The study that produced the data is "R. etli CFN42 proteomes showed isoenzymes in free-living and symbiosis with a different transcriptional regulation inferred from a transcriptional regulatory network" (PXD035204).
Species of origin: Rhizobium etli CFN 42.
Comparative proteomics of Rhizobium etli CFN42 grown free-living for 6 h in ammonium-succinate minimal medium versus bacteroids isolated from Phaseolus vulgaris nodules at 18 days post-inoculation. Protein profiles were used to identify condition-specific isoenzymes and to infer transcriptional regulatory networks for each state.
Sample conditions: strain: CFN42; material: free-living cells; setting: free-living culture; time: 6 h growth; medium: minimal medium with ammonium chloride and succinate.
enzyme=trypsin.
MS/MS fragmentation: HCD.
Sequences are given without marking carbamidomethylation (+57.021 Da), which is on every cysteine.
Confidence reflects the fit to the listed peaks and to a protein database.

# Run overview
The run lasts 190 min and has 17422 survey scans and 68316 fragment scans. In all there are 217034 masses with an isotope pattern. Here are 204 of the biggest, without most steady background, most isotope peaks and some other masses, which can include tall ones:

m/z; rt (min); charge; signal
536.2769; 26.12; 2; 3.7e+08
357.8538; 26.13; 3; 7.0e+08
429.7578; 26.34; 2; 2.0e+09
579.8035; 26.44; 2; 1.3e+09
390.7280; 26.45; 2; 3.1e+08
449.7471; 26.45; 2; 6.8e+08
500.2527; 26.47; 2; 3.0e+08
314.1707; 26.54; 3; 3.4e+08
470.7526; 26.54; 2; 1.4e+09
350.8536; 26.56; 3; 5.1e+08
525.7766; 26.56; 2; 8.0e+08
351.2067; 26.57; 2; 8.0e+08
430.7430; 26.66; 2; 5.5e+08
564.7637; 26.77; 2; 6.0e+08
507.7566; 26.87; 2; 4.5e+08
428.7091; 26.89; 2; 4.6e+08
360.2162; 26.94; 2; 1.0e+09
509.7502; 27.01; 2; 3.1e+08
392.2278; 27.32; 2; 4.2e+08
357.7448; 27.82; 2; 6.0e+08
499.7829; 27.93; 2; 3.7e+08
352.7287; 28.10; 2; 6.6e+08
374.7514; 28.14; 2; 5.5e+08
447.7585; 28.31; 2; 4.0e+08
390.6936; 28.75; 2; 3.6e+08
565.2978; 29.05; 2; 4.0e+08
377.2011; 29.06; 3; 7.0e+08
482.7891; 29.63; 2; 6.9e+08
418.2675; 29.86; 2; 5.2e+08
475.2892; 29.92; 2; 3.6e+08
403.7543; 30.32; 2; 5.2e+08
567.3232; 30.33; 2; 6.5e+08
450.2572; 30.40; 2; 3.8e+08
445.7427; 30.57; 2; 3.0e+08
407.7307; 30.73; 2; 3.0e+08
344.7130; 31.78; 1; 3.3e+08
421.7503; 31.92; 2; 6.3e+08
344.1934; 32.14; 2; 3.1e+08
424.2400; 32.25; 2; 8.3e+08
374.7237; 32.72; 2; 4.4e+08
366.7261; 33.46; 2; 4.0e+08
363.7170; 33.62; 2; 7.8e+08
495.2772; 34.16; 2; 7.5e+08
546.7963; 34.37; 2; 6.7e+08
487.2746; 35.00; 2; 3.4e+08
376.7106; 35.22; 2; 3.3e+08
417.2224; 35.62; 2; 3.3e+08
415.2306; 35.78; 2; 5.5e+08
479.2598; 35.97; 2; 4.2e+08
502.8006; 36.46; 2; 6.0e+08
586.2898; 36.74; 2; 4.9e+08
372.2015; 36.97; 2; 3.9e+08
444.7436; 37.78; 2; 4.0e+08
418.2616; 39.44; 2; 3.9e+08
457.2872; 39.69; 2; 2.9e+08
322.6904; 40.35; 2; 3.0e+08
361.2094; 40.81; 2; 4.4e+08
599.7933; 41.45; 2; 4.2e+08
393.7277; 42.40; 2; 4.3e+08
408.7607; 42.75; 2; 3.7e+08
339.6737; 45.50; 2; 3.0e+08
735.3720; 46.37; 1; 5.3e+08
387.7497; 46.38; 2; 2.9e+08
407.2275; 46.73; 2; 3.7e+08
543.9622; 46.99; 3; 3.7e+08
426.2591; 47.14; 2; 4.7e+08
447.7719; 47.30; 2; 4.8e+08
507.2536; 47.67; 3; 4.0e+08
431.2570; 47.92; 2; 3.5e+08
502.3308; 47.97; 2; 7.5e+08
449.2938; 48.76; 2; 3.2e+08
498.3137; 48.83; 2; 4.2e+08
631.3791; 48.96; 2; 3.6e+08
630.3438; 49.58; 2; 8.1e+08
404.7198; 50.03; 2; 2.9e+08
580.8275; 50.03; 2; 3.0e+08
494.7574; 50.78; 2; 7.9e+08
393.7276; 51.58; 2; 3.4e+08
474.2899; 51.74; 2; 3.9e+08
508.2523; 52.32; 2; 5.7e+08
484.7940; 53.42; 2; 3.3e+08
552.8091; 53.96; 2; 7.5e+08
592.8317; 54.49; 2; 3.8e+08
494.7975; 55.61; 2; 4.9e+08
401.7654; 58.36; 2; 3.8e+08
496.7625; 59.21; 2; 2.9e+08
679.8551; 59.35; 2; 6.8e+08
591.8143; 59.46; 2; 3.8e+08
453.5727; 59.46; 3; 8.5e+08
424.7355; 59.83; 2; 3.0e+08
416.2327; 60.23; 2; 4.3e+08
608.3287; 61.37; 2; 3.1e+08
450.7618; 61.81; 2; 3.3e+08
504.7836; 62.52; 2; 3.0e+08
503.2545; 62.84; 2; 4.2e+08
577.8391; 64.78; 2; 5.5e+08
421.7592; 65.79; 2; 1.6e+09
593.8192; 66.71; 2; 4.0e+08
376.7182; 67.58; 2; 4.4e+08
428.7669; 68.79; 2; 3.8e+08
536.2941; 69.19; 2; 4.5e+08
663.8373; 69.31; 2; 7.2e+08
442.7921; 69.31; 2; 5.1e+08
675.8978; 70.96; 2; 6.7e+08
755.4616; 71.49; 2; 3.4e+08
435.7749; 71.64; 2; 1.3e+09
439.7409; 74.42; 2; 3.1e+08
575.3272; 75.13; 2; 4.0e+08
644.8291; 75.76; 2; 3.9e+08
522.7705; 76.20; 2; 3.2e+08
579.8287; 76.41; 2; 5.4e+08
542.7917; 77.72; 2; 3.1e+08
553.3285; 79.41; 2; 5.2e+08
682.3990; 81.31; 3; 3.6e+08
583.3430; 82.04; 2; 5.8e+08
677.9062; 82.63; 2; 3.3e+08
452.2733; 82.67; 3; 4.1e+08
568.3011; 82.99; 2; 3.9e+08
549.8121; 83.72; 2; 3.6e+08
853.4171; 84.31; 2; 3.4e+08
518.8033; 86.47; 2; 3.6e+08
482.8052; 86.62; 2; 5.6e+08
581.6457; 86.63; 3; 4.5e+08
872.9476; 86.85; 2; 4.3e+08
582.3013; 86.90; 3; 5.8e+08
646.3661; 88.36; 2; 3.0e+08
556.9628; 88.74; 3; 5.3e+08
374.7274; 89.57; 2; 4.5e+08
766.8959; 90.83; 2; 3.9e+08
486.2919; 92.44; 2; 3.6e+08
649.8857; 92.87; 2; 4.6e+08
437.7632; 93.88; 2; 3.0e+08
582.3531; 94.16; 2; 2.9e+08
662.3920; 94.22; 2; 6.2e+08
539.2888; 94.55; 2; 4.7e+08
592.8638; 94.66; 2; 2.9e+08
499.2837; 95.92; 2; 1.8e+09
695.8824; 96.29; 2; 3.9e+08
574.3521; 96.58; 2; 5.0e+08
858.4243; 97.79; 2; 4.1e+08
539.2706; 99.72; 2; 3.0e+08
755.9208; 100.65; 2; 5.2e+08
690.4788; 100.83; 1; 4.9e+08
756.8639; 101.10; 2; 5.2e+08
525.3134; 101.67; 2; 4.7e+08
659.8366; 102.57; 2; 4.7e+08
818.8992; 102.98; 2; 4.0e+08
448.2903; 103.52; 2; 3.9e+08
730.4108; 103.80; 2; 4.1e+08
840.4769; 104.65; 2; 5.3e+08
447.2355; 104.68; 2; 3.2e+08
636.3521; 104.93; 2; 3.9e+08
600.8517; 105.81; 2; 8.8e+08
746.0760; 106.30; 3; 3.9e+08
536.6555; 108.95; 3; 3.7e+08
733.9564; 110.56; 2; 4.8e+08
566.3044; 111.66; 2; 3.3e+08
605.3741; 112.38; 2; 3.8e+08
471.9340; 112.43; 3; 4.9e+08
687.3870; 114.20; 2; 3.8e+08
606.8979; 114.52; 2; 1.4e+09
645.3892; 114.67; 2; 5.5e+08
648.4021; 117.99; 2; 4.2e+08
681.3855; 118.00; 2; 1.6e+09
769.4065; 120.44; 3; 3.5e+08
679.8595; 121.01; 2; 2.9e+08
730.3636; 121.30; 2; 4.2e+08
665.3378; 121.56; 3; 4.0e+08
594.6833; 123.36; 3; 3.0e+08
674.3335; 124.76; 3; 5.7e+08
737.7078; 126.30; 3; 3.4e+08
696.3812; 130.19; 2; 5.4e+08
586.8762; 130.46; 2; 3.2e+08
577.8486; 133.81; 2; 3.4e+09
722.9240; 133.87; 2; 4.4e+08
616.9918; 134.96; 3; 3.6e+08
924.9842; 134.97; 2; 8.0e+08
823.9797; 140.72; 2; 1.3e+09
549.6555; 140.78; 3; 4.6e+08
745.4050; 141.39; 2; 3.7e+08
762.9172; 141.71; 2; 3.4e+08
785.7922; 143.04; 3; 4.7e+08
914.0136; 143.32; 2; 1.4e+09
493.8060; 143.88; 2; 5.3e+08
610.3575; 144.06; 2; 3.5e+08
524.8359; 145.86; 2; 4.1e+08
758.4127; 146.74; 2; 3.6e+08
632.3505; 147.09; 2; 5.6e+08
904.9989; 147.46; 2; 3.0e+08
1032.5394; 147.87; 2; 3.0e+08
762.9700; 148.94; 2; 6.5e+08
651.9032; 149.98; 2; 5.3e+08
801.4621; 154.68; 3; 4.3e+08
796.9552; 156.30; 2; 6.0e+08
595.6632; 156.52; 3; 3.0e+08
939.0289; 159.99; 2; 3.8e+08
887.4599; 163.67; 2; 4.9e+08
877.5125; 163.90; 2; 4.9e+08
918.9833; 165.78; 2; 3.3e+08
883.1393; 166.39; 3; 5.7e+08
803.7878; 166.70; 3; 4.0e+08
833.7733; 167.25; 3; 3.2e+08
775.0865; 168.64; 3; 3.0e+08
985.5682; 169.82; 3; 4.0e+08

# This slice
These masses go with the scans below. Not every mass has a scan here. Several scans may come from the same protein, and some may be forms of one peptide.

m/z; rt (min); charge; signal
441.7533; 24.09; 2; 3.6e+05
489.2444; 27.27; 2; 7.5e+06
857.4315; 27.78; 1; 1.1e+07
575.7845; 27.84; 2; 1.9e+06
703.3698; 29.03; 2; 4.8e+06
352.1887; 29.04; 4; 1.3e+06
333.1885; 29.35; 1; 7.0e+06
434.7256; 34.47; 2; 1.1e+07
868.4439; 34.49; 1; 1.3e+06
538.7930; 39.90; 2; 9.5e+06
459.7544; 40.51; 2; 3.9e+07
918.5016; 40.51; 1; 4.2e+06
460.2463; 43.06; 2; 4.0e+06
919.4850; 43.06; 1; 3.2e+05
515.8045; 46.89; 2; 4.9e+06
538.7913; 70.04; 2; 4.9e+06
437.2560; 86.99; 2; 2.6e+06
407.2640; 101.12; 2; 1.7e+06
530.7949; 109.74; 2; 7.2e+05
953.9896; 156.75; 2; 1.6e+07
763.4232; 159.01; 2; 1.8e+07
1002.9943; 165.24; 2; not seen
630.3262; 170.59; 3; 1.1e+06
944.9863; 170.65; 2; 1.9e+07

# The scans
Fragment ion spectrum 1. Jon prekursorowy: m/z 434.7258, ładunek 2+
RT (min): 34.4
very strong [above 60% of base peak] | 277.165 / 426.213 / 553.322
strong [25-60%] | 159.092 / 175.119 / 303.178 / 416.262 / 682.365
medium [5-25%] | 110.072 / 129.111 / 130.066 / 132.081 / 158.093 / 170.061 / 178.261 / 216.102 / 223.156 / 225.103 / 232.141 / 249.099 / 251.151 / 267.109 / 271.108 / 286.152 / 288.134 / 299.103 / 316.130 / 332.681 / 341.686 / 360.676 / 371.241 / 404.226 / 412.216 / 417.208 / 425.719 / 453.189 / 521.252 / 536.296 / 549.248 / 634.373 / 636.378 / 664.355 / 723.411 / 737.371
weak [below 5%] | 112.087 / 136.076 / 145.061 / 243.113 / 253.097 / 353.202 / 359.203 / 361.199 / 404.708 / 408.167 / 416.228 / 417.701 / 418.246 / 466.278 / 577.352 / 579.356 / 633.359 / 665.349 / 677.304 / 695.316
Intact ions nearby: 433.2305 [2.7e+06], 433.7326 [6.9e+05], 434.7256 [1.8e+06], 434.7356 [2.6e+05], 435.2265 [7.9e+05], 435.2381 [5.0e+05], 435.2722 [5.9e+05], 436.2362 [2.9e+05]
Best candidate: WEHLAGR [0.99]
Source protein: Hypothetical conserved protein (RHECIAT_CH0002227, B3Q0I0)
Annotated peaks: 110.072: immonium H, 112.087: immonium R-NH3, 158.093: y1-NH3, 159.092: immonium W, 175.119: y1, 223.156: internal HL-CO, 232.141: y2, 249.099: internal EH-H2O, 251.151: internal HL, 267.109: internal EH, 277.165: y5++, 286.152: y3-NH3, 288.134: a2, 303.178: y3, 316.130: b2, 332.681: y6-H2O++, 341.686: y6++, 416.262: y4, 425.719: prec-H2O++, 426.213: prec-NH3++, 453.189: b3, 536.296: y5-NH3, 553.322: y5, 664.355: y6-H2O, 682.365: y6

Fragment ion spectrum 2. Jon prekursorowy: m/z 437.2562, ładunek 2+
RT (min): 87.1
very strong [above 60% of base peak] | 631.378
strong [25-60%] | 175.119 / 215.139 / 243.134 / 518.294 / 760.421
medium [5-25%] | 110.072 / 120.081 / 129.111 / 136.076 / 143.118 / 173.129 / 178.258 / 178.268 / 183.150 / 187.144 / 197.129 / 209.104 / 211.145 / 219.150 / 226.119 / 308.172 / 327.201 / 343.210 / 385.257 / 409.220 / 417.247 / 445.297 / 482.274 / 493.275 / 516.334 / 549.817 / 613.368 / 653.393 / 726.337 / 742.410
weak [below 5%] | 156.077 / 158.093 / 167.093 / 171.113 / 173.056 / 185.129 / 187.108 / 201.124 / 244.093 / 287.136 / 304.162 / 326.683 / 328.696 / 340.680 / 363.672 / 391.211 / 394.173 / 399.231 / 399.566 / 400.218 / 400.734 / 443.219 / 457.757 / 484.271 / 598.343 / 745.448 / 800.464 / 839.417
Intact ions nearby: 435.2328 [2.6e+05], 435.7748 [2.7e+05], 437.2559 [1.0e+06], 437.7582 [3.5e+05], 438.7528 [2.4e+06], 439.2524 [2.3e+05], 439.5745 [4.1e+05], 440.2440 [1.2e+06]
Best candidate: IELTLER [0.98]
Source protein: Heat shock protein (Ribosome-associated) (RHE_CH04023, Q2K319)
Annotated peaks: 158.093: y1-NH3, 175.119: y1, 215.139: a2, 243.134: b2, 287.136: y2-NH3, 304.162: y2, 400.218: y3-NH3, 417.247: y3, 518.294: y4, 613.368: y5-H2O, 631.378: y5, 742.410: y6-H2O, 760.421: y6

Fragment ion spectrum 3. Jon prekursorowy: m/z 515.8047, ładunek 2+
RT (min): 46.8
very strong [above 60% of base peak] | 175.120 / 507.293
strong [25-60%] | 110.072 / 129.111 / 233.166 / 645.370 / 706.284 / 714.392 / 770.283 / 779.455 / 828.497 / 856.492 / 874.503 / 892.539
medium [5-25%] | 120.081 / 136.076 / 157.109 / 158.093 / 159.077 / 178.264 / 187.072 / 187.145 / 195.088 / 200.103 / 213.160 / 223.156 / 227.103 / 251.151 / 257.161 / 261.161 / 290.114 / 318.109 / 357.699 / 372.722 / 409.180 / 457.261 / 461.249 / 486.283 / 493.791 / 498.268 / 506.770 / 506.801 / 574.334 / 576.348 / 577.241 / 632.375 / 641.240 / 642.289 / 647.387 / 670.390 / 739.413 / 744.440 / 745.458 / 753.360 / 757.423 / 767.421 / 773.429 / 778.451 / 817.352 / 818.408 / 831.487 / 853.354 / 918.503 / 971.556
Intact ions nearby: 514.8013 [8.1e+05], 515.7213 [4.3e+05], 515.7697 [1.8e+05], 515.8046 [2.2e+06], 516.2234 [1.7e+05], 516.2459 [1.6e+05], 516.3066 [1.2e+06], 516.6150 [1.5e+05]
Best candidate: RELLGTSVR [0.85] or RELLGSTVR [0.10]
The evidence is split between these peptides.
Source protein: Glycosyltransferase protein (pssI, Q2K5A3)
Annotated peaks (best match): 157.109: y1-H2O, 158.093: y1-NH3, 175.120: y1, 257.161: y2-NH3, 506.801: prec-H2O++, 507.293: prec-NH3++, 632.375: y6, 670.390: b6, 739.413: b7-H2O, 745.458: y7, 757.423: b7, 828.497: a8, 856.492: b8, 874.503: y8

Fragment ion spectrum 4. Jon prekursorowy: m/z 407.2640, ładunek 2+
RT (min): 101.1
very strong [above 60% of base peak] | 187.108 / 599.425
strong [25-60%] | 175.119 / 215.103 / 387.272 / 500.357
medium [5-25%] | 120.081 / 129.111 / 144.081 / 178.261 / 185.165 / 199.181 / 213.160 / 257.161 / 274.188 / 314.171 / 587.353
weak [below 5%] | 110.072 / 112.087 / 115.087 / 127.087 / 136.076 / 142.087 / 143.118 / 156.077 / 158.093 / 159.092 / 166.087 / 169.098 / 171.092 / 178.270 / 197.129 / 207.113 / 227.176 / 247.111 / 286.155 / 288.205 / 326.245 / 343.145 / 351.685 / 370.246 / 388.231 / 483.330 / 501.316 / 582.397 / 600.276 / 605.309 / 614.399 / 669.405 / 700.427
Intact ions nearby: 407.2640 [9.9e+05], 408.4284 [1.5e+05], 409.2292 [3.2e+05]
Best candidate: DVVLIVR [0.85]
Source protein: Heat shock protein (Ribosome-associated) (RHE_CH04023, Q2K319)
Annotated peaks: 112.087: immonium R-NH3, 158.093: y1-NH3, 175.119: y1, 185.165: internal VL-CO, 187.108: a2, 199.181: internal LI-CO, 213.160: internal VL, 215.103: b2, 227.176: internal LI, 257.161: y2-NH3, 274.188: y2, 314.171: b3, 326.245: internal VLI, 370.246: y3-NH3, 387.272: y3, 483.330: y4-NH3, 500.357: y4, 582.397: y5-NH3, 599.425: y5

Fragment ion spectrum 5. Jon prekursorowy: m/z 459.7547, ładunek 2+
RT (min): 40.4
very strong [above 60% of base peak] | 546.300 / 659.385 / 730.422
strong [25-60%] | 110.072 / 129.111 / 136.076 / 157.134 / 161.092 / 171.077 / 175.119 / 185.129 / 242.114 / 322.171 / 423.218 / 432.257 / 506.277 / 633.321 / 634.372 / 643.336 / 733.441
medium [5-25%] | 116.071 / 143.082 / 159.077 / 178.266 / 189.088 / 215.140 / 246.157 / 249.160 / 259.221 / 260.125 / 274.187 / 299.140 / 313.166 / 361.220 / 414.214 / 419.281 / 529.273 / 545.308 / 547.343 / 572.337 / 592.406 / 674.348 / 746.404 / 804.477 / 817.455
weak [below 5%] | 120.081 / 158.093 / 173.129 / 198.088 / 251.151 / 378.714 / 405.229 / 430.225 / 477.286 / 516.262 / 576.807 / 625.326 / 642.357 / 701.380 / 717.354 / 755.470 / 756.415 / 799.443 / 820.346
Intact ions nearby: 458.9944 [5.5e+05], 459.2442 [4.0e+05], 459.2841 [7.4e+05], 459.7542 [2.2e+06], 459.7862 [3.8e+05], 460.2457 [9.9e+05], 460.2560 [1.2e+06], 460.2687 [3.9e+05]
Best candidate: TSALNASVR [0.99]
Source protein: Hypothetical conserved protein (RHE_CH03336, Q2K4Y7)
Annotated peaks: 157.134: internal AL-CO, 158.093: y1-NH3, 159.077: internal SA, 161.092: a2, 171.077: b2-H2O, 175.119: y1, 185.129: internal AL, 189.088: b2, 242.114: b3-H2O, 260.125: b3, 274.187: y2, 361.220: y3, 432.257: y4, 529.273: y5-NH3, 546.300: y5, 642.357: y6-NH3, 659.385: y6, 730.422: y7, 799.443: y8-H2O, 817.455: y8
Likely co-fragmented peptide: YLHTMVR, 2+, precursor 460.24. Ions: 405.229: y3, 414.214: b3, 506.277: y4, 643.336: y5, 756.415: y6

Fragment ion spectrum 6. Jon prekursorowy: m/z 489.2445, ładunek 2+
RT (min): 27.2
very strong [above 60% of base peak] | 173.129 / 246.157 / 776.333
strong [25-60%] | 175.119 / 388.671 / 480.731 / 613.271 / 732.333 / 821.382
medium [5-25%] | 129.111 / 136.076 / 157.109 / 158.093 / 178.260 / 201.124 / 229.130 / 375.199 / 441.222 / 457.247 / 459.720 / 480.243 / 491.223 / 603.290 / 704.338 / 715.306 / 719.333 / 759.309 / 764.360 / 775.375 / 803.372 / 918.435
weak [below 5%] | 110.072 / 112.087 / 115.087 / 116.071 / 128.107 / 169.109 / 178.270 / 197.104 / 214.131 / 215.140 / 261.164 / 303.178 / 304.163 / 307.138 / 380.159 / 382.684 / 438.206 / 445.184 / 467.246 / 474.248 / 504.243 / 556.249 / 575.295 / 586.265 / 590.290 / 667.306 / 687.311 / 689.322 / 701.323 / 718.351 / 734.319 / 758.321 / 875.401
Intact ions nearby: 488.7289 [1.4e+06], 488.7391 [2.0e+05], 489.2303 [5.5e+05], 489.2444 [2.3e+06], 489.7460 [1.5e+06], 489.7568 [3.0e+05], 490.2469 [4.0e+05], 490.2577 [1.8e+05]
Best candidate: RGPYEEAR [0.99]
Source protein: Heat shock protein (Ribosome-associated) (RHE_CH04023, Q2K319)
Annotated peaks: 112.087: immonium R-NH3, 136.076: immonium Y, 157.109: y1-H2O, 158.093: y1-NH3, 175.119: y1, 197.104: b2-NH3, 214.131: b2, 229.130: y2-NH3, 246.157: y2, 375.199: y3, 382.684: y6++, 474.248: b4, 480.243: prec-H2O++, 480.731: prec-NH3++, 504.243: y4, 575.295: a5, 586.265: b5-NH3, 603.290: b5, 667.306: y5, 704.338: a6, 715.306: b6-NH3, 732.333: b6, 764.360: y6, 775.375: a7, 803.372: b7, 821.382: y7
Likely co-fragmented peptide: TVYGDHER, 2+, precursor 488.73. Ions: 201.124: b2, 304.163: y2, 441.222: y3, 556.249: y4, 613.271: y5, 776.333: y6, 875.401: y7

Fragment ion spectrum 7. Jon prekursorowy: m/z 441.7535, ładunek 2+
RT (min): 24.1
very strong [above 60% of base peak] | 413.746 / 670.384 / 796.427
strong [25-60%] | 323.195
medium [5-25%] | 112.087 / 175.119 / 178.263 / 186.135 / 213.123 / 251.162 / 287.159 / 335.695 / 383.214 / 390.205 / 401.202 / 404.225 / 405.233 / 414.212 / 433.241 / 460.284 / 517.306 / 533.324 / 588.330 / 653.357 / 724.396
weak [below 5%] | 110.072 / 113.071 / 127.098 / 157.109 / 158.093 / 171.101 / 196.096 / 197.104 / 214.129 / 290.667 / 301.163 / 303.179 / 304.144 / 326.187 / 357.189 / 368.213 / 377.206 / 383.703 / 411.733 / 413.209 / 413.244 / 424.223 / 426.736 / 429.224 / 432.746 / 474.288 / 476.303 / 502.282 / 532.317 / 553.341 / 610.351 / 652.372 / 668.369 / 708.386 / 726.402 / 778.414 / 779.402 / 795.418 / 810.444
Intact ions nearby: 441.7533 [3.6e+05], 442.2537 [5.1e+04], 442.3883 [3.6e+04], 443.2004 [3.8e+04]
Best candidate: (pyro)-QRVGRAGR [0.30]
Source protein: Hypothetical conserved protein (RHECIAT_CH0002227, B3Q0I0), if the peptide is right
Annotated peaks: 112.087: immonium R-NH3, 157.109: y1-H2O, 158.093: y1-NH3, 175.119: y1, 214.129: y2-H2O, 290.667: b5++, 303.179: y3, 326.187: b6++, 424.223: b4, 432.746: prec-H2O++, 433.241: prec-NH3++, 708.386: b7

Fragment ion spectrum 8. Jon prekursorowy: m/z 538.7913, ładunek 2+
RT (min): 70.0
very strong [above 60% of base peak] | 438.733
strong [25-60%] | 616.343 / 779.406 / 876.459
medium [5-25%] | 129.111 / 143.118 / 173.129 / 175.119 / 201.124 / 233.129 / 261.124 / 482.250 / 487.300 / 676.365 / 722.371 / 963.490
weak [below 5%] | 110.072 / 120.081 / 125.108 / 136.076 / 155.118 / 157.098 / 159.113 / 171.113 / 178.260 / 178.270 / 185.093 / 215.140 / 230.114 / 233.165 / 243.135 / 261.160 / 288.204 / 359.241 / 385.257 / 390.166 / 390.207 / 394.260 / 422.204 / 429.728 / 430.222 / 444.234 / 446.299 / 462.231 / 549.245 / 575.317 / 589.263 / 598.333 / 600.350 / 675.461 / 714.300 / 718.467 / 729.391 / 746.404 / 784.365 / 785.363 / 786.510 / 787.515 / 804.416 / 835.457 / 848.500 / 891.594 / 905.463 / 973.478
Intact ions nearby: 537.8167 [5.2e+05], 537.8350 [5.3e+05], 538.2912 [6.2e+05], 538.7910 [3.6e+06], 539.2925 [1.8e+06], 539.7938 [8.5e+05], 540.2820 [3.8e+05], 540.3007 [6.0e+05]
Best candidate: LSPYEQAIR [0.99]
Source protein: Heat shock protein (Ribosome-associated) (RHE_CH04023, Q2K319)
Annotated peaks: 136.076: immonium Y, 157.098: internal SP-CO, 173.129: a2, 175.119: y1, 185.093: internal SP, 201.124: b2, 233.129: internal PY-CO, 261.124: internal PY, 288.204: y2, 359.241: y3, 390.166: internal PYE, 390.207: y6++, 429.728: y7-H2O++, 430.222: y7-NH3++, 438.733: y7++, 482.250: y8++, 487.300: y4, 589.263: internal PYEQA, 598.333: y5-H2O, 616.343: y5, 779.406: y6, 876.459: y7, 963.490: y8

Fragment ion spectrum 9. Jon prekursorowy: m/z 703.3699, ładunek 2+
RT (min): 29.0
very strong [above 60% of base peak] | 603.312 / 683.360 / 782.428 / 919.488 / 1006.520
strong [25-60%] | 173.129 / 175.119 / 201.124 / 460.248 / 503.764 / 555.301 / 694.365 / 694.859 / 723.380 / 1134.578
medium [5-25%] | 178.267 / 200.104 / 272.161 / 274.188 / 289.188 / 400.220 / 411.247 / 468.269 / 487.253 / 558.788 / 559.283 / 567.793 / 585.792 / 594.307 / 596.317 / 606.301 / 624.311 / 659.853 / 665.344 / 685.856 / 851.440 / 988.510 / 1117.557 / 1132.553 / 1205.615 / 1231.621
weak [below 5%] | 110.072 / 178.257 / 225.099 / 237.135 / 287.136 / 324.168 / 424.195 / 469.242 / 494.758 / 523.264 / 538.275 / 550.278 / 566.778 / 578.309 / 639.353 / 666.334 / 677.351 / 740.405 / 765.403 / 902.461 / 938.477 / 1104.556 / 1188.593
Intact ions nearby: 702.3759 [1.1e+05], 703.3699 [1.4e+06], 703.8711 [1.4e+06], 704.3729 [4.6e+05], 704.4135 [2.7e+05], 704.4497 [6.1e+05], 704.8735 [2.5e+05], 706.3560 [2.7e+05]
Best candidate: SLAQSHVQSGHVR [0.99]
Source protein: Heat shock protein (Ribosome-associated) (RHE_CH04023, Q2K319)
Annotated peaks: 110.072: immonium H, 173.129: a2, 175.119: y1, 200.104: internal AQ, 201.124: b2, 225.099: internal SH, 237.135: internal HV, 272.161: b3, 274.188: y2, 287.136: internal AQS, 324.168: internal SHV, 400.220: b4, 411.247: y3, 424.195: internal AQSH, 460.248: y8++, 468.269: y4, 469.242: b5-H2O, 487.253: b5, 494.758: y9-H2O++, 503.764: y9++, 538.275: y5-NH3, 555.301: y5, 558.788: y10-H2O++, 559.283: y10-NH3++, 566.778: b11++, 567.793: y10++, 594.307: y11-H2O++, 596.317: a6, 603.312: y11++, 606.301: b6-H2O, 624.311: b6, 659.853: y12++, 665.344: y6-H2O, 666.334: y6-NH3, 683.360: y6, 694.365: prec-H2O++, 694.859: prec-NH3++, 723.380: b7, 765.403: y7-NH3, 782.428: y7, 851.440: b8, 902.461: y8-NH3, 919.488: y8, 938.477: b9, 988.510: y9-H2O, 1006.520: y9, 1104.556: a11, 1117.557: y10-NH3, 1132.553: b11, 1134.578: y10, 1188.593: y11-NH3, 1205.615: y11, 1231.621: b12

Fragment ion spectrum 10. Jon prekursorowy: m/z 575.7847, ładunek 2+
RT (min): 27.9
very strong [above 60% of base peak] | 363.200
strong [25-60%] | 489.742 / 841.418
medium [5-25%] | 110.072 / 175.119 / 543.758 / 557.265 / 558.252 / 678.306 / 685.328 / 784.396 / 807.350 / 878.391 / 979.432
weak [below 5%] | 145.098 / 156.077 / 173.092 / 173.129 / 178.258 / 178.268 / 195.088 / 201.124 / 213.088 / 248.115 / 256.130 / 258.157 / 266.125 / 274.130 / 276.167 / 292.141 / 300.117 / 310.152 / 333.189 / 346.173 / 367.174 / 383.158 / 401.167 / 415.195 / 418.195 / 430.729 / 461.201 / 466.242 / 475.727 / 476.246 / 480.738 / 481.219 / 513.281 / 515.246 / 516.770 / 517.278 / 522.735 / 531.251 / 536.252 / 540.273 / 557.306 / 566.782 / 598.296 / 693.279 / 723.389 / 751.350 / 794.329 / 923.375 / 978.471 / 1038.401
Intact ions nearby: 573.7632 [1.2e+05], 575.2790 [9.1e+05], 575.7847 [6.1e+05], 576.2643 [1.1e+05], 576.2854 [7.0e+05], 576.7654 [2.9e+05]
Best candidate: SLAQSHVQSGH [0.35]
Source protein: Heat shock protein (Ribosome-associated) (RHE_CH04023, Q2K319), if the peptide is right
Annotated peaks: 110.072: immonium H, 156.077: y1, 173.129: a2, 195.088: y2-H2O, 201.124: b2, 367.174: y7-H2O++, 475.727: y9++, 489.742: b10-NH3++, 566.782: prec-H2O++, 751.350: y7, 978.471: b10-NH3

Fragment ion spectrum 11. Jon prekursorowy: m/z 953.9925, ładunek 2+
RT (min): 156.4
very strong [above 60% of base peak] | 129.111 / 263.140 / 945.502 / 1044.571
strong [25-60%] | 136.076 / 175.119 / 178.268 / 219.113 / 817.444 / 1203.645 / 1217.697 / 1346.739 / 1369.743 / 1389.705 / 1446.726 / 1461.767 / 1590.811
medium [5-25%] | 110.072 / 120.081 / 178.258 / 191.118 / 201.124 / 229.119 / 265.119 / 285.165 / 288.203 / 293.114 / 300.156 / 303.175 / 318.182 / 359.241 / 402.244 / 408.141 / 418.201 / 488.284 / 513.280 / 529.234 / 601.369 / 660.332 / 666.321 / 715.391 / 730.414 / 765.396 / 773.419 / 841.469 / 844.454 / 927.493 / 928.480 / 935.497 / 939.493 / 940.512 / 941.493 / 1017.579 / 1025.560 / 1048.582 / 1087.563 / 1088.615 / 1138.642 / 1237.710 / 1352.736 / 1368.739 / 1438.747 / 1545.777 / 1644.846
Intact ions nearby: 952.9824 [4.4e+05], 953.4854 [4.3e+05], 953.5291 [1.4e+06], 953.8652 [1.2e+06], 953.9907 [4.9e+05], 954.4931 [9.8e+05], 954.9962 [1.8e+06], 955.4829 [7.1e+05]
Best candidate: no peptide assigned

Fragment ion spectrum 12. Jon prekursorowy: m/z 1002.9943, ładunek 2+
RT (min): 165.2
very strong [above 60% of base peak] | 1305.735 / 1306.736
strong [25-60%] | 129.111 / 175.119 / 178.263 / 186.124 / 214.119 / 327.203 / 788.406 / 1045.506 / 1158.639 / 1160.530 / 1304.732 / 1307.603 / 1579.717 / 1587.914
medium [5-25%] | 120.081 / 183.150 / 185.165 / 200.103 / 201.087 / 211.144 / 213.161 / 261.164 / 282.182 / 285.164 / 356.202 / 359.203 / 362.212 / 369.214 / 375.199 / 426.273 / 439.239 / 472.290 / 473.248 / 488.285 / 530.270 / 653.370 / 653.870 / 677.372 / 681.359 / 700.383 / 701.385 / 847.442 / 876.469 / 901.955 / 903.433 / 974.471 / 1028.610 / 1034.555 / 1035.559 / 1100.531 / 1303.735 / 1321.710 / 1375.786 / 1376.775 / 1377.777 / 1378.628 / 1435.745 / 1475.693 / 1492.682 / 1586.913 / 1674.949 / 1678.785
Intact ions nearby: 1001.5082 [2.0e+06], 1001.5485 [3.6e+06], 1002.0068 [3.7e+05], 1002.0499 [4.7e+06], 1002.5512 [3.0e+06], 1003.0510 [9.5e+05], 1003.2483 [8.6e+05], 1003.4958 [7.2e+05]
Best candidate: NVIVSNAFDAADNWIAER [0.99]
Source protein: UPF0178 protein RHE_CH02229 (RHE_CH02229, Q2K827)
Annotated peaks: 120.081: immonium F, 175.119: y1, 186.124: a2, 214.119: b2, 327.203: b3, 375.199: y3, 426.273: b4, 488.285: y4, 681.359: b7-NH3, 788.406: y6, 903.433: y7, 974.471: y8, 1045.506: y9, 1160.530: y10, 1307.603: y11, 1492.682: y13, 1579.717: y14, 1678.785: y15

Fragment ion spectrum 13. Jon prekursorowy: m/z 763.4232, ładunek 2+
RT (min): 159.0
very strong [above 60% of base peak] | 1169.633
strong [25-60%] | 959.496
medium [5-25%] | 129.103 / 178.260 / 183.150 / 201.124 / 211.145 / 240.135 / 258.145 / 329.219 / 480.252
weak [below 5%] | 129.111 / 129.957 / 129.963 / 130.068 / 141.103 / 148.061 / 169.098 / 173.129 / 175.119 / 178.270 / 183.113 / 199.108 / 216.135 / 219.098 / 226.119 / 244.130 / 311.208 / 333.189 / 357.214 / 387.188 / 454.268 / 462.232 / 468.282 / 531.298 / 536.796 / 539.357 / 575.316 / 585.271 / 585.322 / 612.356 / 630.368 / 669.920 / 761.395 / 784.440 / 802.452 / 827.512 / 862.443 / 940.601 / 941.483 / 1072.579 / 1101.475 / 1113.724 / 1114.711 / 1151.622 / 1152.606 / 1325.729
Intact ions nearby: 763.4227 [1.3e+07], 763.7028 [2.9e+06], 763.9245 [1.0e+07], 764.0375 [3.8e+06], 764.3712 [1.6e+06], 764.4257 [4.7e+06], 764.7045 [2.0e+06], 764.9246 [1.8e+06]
Best candidate: LSGVPLPTWIESAR [0.99]
Source protein: Glycosyltransferase protein (pssI, Q2K5A3)
Annotated peaks: 173.129: a2, 175.119: y1, 183.113: b2-H2O, 183.150: internal PL-CO, 199.108: internal PT, 201.124: b2, 211.145: internal PL, 226.119: internal SGV-H2O, 240.135: b3-H2O, 244.130: internal SGV, 258.145: b3, 329.219: a4, 333.189: y3, 357.214: b4, 454.268: b5, 462.232: y4, 480.252: y8++, 536.796: y9++, 575.316: y5, 585.322: y10++, 761.395: y6, 862.443: y7, 941.483: y8-H2O, 959.496: y8, 1072.579: y9, 1151.622: y10-H2O, 1152.606: y10-NH3, 1169.633: y10, 1325.729: y12

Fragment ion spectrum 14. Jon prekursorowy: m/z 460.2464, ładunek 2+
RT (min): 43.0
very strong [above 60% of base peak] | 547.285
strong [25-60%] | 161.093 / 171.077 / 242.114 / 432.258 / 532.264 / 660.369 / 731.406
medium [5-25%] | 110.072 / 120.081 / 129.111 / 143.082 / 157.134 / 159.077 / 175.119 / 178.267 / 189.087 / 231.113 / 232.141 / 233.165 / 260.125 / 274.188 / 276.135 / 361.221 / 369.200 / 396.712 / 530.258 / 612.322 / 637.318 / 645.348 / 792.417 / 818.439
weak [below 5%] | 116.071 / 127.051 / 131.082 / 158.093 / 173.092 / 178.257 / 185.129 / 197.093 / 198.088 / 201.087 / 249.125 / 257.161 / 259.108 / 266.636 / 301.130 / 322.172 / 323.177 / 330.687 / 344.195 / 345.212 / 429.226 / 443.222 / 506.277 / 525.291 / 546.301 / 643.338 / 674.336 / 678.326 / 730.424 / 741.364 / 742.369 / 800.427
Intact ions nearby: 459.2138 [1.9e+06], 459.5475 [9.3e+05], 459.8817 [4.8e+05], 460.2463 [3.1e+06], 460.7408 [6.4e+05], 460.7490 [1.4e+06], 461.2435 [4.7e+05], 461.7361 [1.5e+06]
Against scan 5, the neutral mass is about 0.98 Da heavier. Shared peaks include that scan's b2, b3, y1, y2, y3 and y4. Shifted by that mass: that scan's y5 to 547.285, y6 to 660.369, y7 to 731.406, y8 to 818.439.
Best candidate: TSALN(deam)ASVR [0.99]
Source protein: Hypothetical conserved protein (RHE_CH03336, Q2K4Y7)
Annotated peaks: 131.082: internal SA-CO, 157.134: internal AL-CO, 158.093: y1-NH3, 159.077: internal SA, 161.093: a2, 171.077: b2-H2O, 175.119: y1, 185.129: internal AL, 189.087: b2, 242.114: b3-H2O, 257.161: y2-NH3, 260.125: b3, 274.188: y2, 322.172: y6-NH3++, 330.687: y6++, 344.195: y3-NH3, 361.221: y3, 432.258: y4, 530.258: y5-NH3, 547.285: y5, 643.338: y6-NH3, 660.369: y6, 731.406: y7, 800.427: y8-H2O, 818.439: y8

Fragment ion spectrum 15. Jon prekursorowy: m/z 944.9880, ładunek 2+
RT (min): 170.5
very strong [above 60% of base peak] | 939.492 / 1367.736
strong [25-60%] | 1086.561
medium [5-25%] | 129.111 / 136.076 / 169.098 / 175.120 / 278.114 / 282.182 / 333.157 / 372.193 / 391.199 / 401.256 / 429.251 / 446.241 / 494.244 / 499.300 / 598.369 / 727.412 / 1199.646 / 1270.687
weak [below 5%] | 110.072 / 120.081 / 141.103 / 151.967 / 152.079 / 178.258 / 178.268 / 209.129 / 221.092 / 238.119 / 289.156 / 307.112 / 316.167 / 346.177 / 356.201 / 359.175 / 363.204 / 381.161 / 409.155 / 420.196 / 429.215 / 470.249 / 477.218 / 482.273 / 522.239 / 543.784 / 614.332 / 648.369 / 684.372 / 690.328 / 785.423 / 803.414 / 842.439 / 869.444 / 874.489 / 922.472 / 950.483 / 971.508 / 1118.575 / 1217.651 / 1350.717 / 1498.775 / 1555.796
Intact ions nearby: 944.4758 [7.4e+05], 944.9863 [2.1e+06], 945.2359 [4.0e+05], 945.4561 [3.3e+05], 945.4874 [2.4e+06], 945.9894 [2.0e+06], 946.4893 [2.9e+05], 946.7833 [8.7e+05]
Best candidate: LGYGMPALFPDEVPGGLR [0.99]
Source protein: Glycosyltransferase protein (pssI, Q2K5A3)
Annotated peaks: 120.081: immonium F, 136.076: immonium Y, 141.103: internal PA-CO, 169.098: internal PA, 175.120: y1, 221.092: internal GY, 278.114: internal GYG, 282.182: internal PAL, 316.167: b3-H2O, 363.204: a4, 391.199: b4, 409.155: internal GYGM, 429.251: internal PALF, 470.249: y9++, 482.273: y5-NH3, 494.244: a5, 499.300: y5, 522.239: b5, 543.784: y10++, 598.369: y6, 684.372: y13++, 690.328: b7, 727.412: y7, 803.414: b8, 842.439: y8, 922.472: y9-NH3, 939.492: y9, 950.483: b9, 1086.561: y10, 1199.646: y11, 1270.687: y12, 1350.717: y13-NH3, 1367.736: y13, 1498.775: y14, 1555.796: y15

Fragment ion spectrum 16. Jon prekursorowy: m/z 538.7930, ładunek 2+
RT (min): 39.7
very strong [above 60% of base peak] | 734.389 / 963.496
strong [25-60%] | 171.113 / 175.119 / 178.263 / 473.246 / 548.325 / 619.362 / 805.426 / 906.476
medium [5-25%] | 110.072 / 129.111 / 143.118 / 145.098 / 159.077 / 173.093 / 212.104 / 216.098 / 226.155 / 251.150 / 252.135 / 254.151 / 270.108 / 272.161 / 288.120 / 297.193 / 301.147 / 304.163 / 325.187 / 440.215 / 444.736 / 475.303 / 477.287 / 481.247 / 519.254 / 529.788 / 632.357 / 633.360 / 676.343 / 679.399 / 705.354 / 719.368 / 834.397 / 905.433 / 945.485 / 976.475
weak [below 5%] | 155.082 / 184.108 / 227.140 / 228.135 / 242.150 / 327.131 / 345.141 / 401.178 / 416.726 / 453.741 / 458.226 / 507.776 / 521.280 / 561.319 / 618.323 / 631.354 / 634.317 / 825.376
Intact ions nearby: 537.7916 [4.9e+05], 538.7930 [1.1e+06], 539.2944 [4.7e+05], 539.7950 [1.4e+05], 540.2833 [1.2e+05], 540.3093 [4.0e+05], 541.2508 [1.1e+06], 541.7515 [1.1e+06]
Best candidate: AVATLDM(ox)LAR [0.65] or AVATDLM(ox)LAR [0.25]
The peaks leave doubt about the order of one residue pair.
Source protein: Chitooligosaccharide deacetylase (RHE_CH00942, Q2KBN3), if the peptide is right
Annotated peaks (best match): 143.118: a2, 171.113: b2, 175.119: y1, 242.150: b3, 254.151: internal VAT-H2O, 272.161: internal VAT, 325.187: b4-H2O, 444.736: y8-H2O++, 453.741: y8++, 529.788: prec-H2O++, 734.389: y6, 906.476: y8

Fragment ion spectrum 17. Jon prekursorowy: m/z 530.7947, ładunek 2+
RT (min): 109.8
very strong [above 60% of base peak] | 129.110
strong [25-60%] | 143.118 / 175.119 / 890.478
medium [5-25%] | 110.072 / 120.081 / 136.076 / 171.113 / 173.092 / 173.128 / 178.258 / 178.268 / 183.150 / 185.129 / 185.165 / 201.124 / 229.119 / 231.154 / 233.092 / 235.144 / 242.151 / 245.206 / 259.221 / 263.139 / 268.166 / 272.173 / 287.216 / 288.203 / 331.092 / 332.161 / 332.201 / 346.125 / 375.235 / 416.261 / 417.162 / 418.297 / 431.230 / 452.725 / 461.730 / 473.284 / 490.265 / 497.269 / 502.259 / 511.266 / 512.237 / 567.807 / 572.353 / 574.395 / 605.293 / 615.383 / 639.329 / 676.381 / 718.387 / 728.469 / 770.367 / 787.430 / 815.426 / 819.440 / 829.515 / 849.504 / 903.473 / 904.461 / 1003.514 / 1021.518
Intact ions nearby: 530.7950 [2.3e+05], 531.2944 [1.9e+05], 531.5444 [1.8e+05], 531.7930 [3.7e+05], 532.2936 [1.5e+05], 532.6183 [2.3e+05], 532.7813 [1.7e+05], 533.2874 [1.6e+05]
Best candidate: AVATLDMLAR [0.98]
Source protein: Chitooligosaccharide deacetylase (RHE_CH00942, Q2KBN3)
Annotated peaks: 143.118: a2, 171.113: b2, 175.119: y1, 242.151: b3, 718.387: y6, 819.440: y7, 890.478: y8

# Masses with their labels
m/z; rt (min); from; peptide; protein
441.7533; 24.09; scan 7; (pyro)-QRVGRAGR (only a guess); Hypothetical conserved protein (B3Q0I0), if the peptide is right
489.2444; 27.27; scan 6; RGPYEEAR; Heat shock protein (Ribosome-associated) (Q2K319)
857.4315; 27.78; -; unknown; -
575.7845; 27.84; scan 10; SLAQSHVQSGH (only a guess); Heat shock protein (Ribosome-associated) (Q2K319), if the peptide is right
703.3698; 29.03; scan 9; SLAQSHVQSGHVR; Heat shock protein (Ribosome-associated) (Q2K319)
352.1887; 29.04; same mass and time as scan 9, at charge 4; SLAQSHVQSGHVR; Heat shock protein (Ribosome-associated) (Q2K319)
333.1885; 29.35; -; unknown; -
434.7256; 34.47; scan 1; WEHLAGR; Hypothetical conserved protein (B3Q0I0)
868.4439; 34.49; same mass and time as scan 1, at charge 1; WEHLAGR; Hypothetical conserved protein (B3Q0I0)
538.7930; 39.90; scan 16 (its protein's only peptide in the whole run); AVATLDM(ox)LAR (uncertain); Chitooligosaccharide deacetylase (Q2KBN3), if the peptide is right (rests on one peptide)
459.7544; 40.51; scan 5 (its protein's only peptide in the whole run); TSALNASVR; Hypothetical conserved protein (Q2K4Y7) (rests on one peptide)
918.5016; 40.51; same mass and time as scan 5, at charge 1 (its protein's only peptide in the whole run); TSALNASVR; Hypothetical conserved protein (Q2K4Y7) (rests on one peptide)
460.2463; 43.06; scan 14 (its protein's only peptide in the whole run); TSALN(deam)ASVR; Hypothetical conserved protein (Q2K4Y7) (rests on one peptide)
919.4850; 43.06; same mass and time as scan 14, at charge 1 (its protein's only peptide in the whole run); TSALN(deam)ASVR; Hypothetical conserved protein (Q2K4Y7) (rests on one peptide)
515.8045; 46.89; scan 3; RELLGTSVR; pssI
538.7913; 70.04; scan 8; LSPYEQAIR; Heat shock protein (Ribosome-associated) (Q2K319)
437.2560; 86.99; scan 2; IELTLER; Heat shock protein (Ribosome-associated) (Q2K319)
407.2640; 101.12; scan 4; DVVLIVR; Heat shock protein (Ribosome-associated) (Q2K319)
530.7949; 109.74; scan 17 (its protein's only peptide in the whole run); AVATLDMLAR; Chitooligosaccharide deacetylase (Q2KBN3) (rests on one peptide)
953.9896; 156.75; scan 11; unknown; -
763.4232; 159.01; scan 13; LSGVPLPTWIESAR; pssI
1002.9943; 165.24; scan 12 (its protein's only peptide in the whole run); NVIVSNAFDAADNWIAER; RHE_CH02229 (rests on one peptide)
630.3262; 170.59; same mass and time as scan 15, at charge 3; LGYGMPALFPDEVPGGLR; pssI
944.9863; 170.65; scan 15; LGYGMPALFPDEVPGGLR; pssI

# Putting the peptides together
- Scans 2, 4, 6, 8 and 9: 5 peptides of Heat shock protein (Ribosome-associated) (RHE_CH04023, Q2K319). These scans cover residues 29-41, 60-66, 68-74, 80-87 and 103-111 of its 134 residues. Scan 10 may belong here too.
- Scans 3, 13 and 15: 3 peptides of Glycosyltransferase protein (pssI, Q2K5A3). These scans cover residues 170-178 and 239-270 of its 314 residues.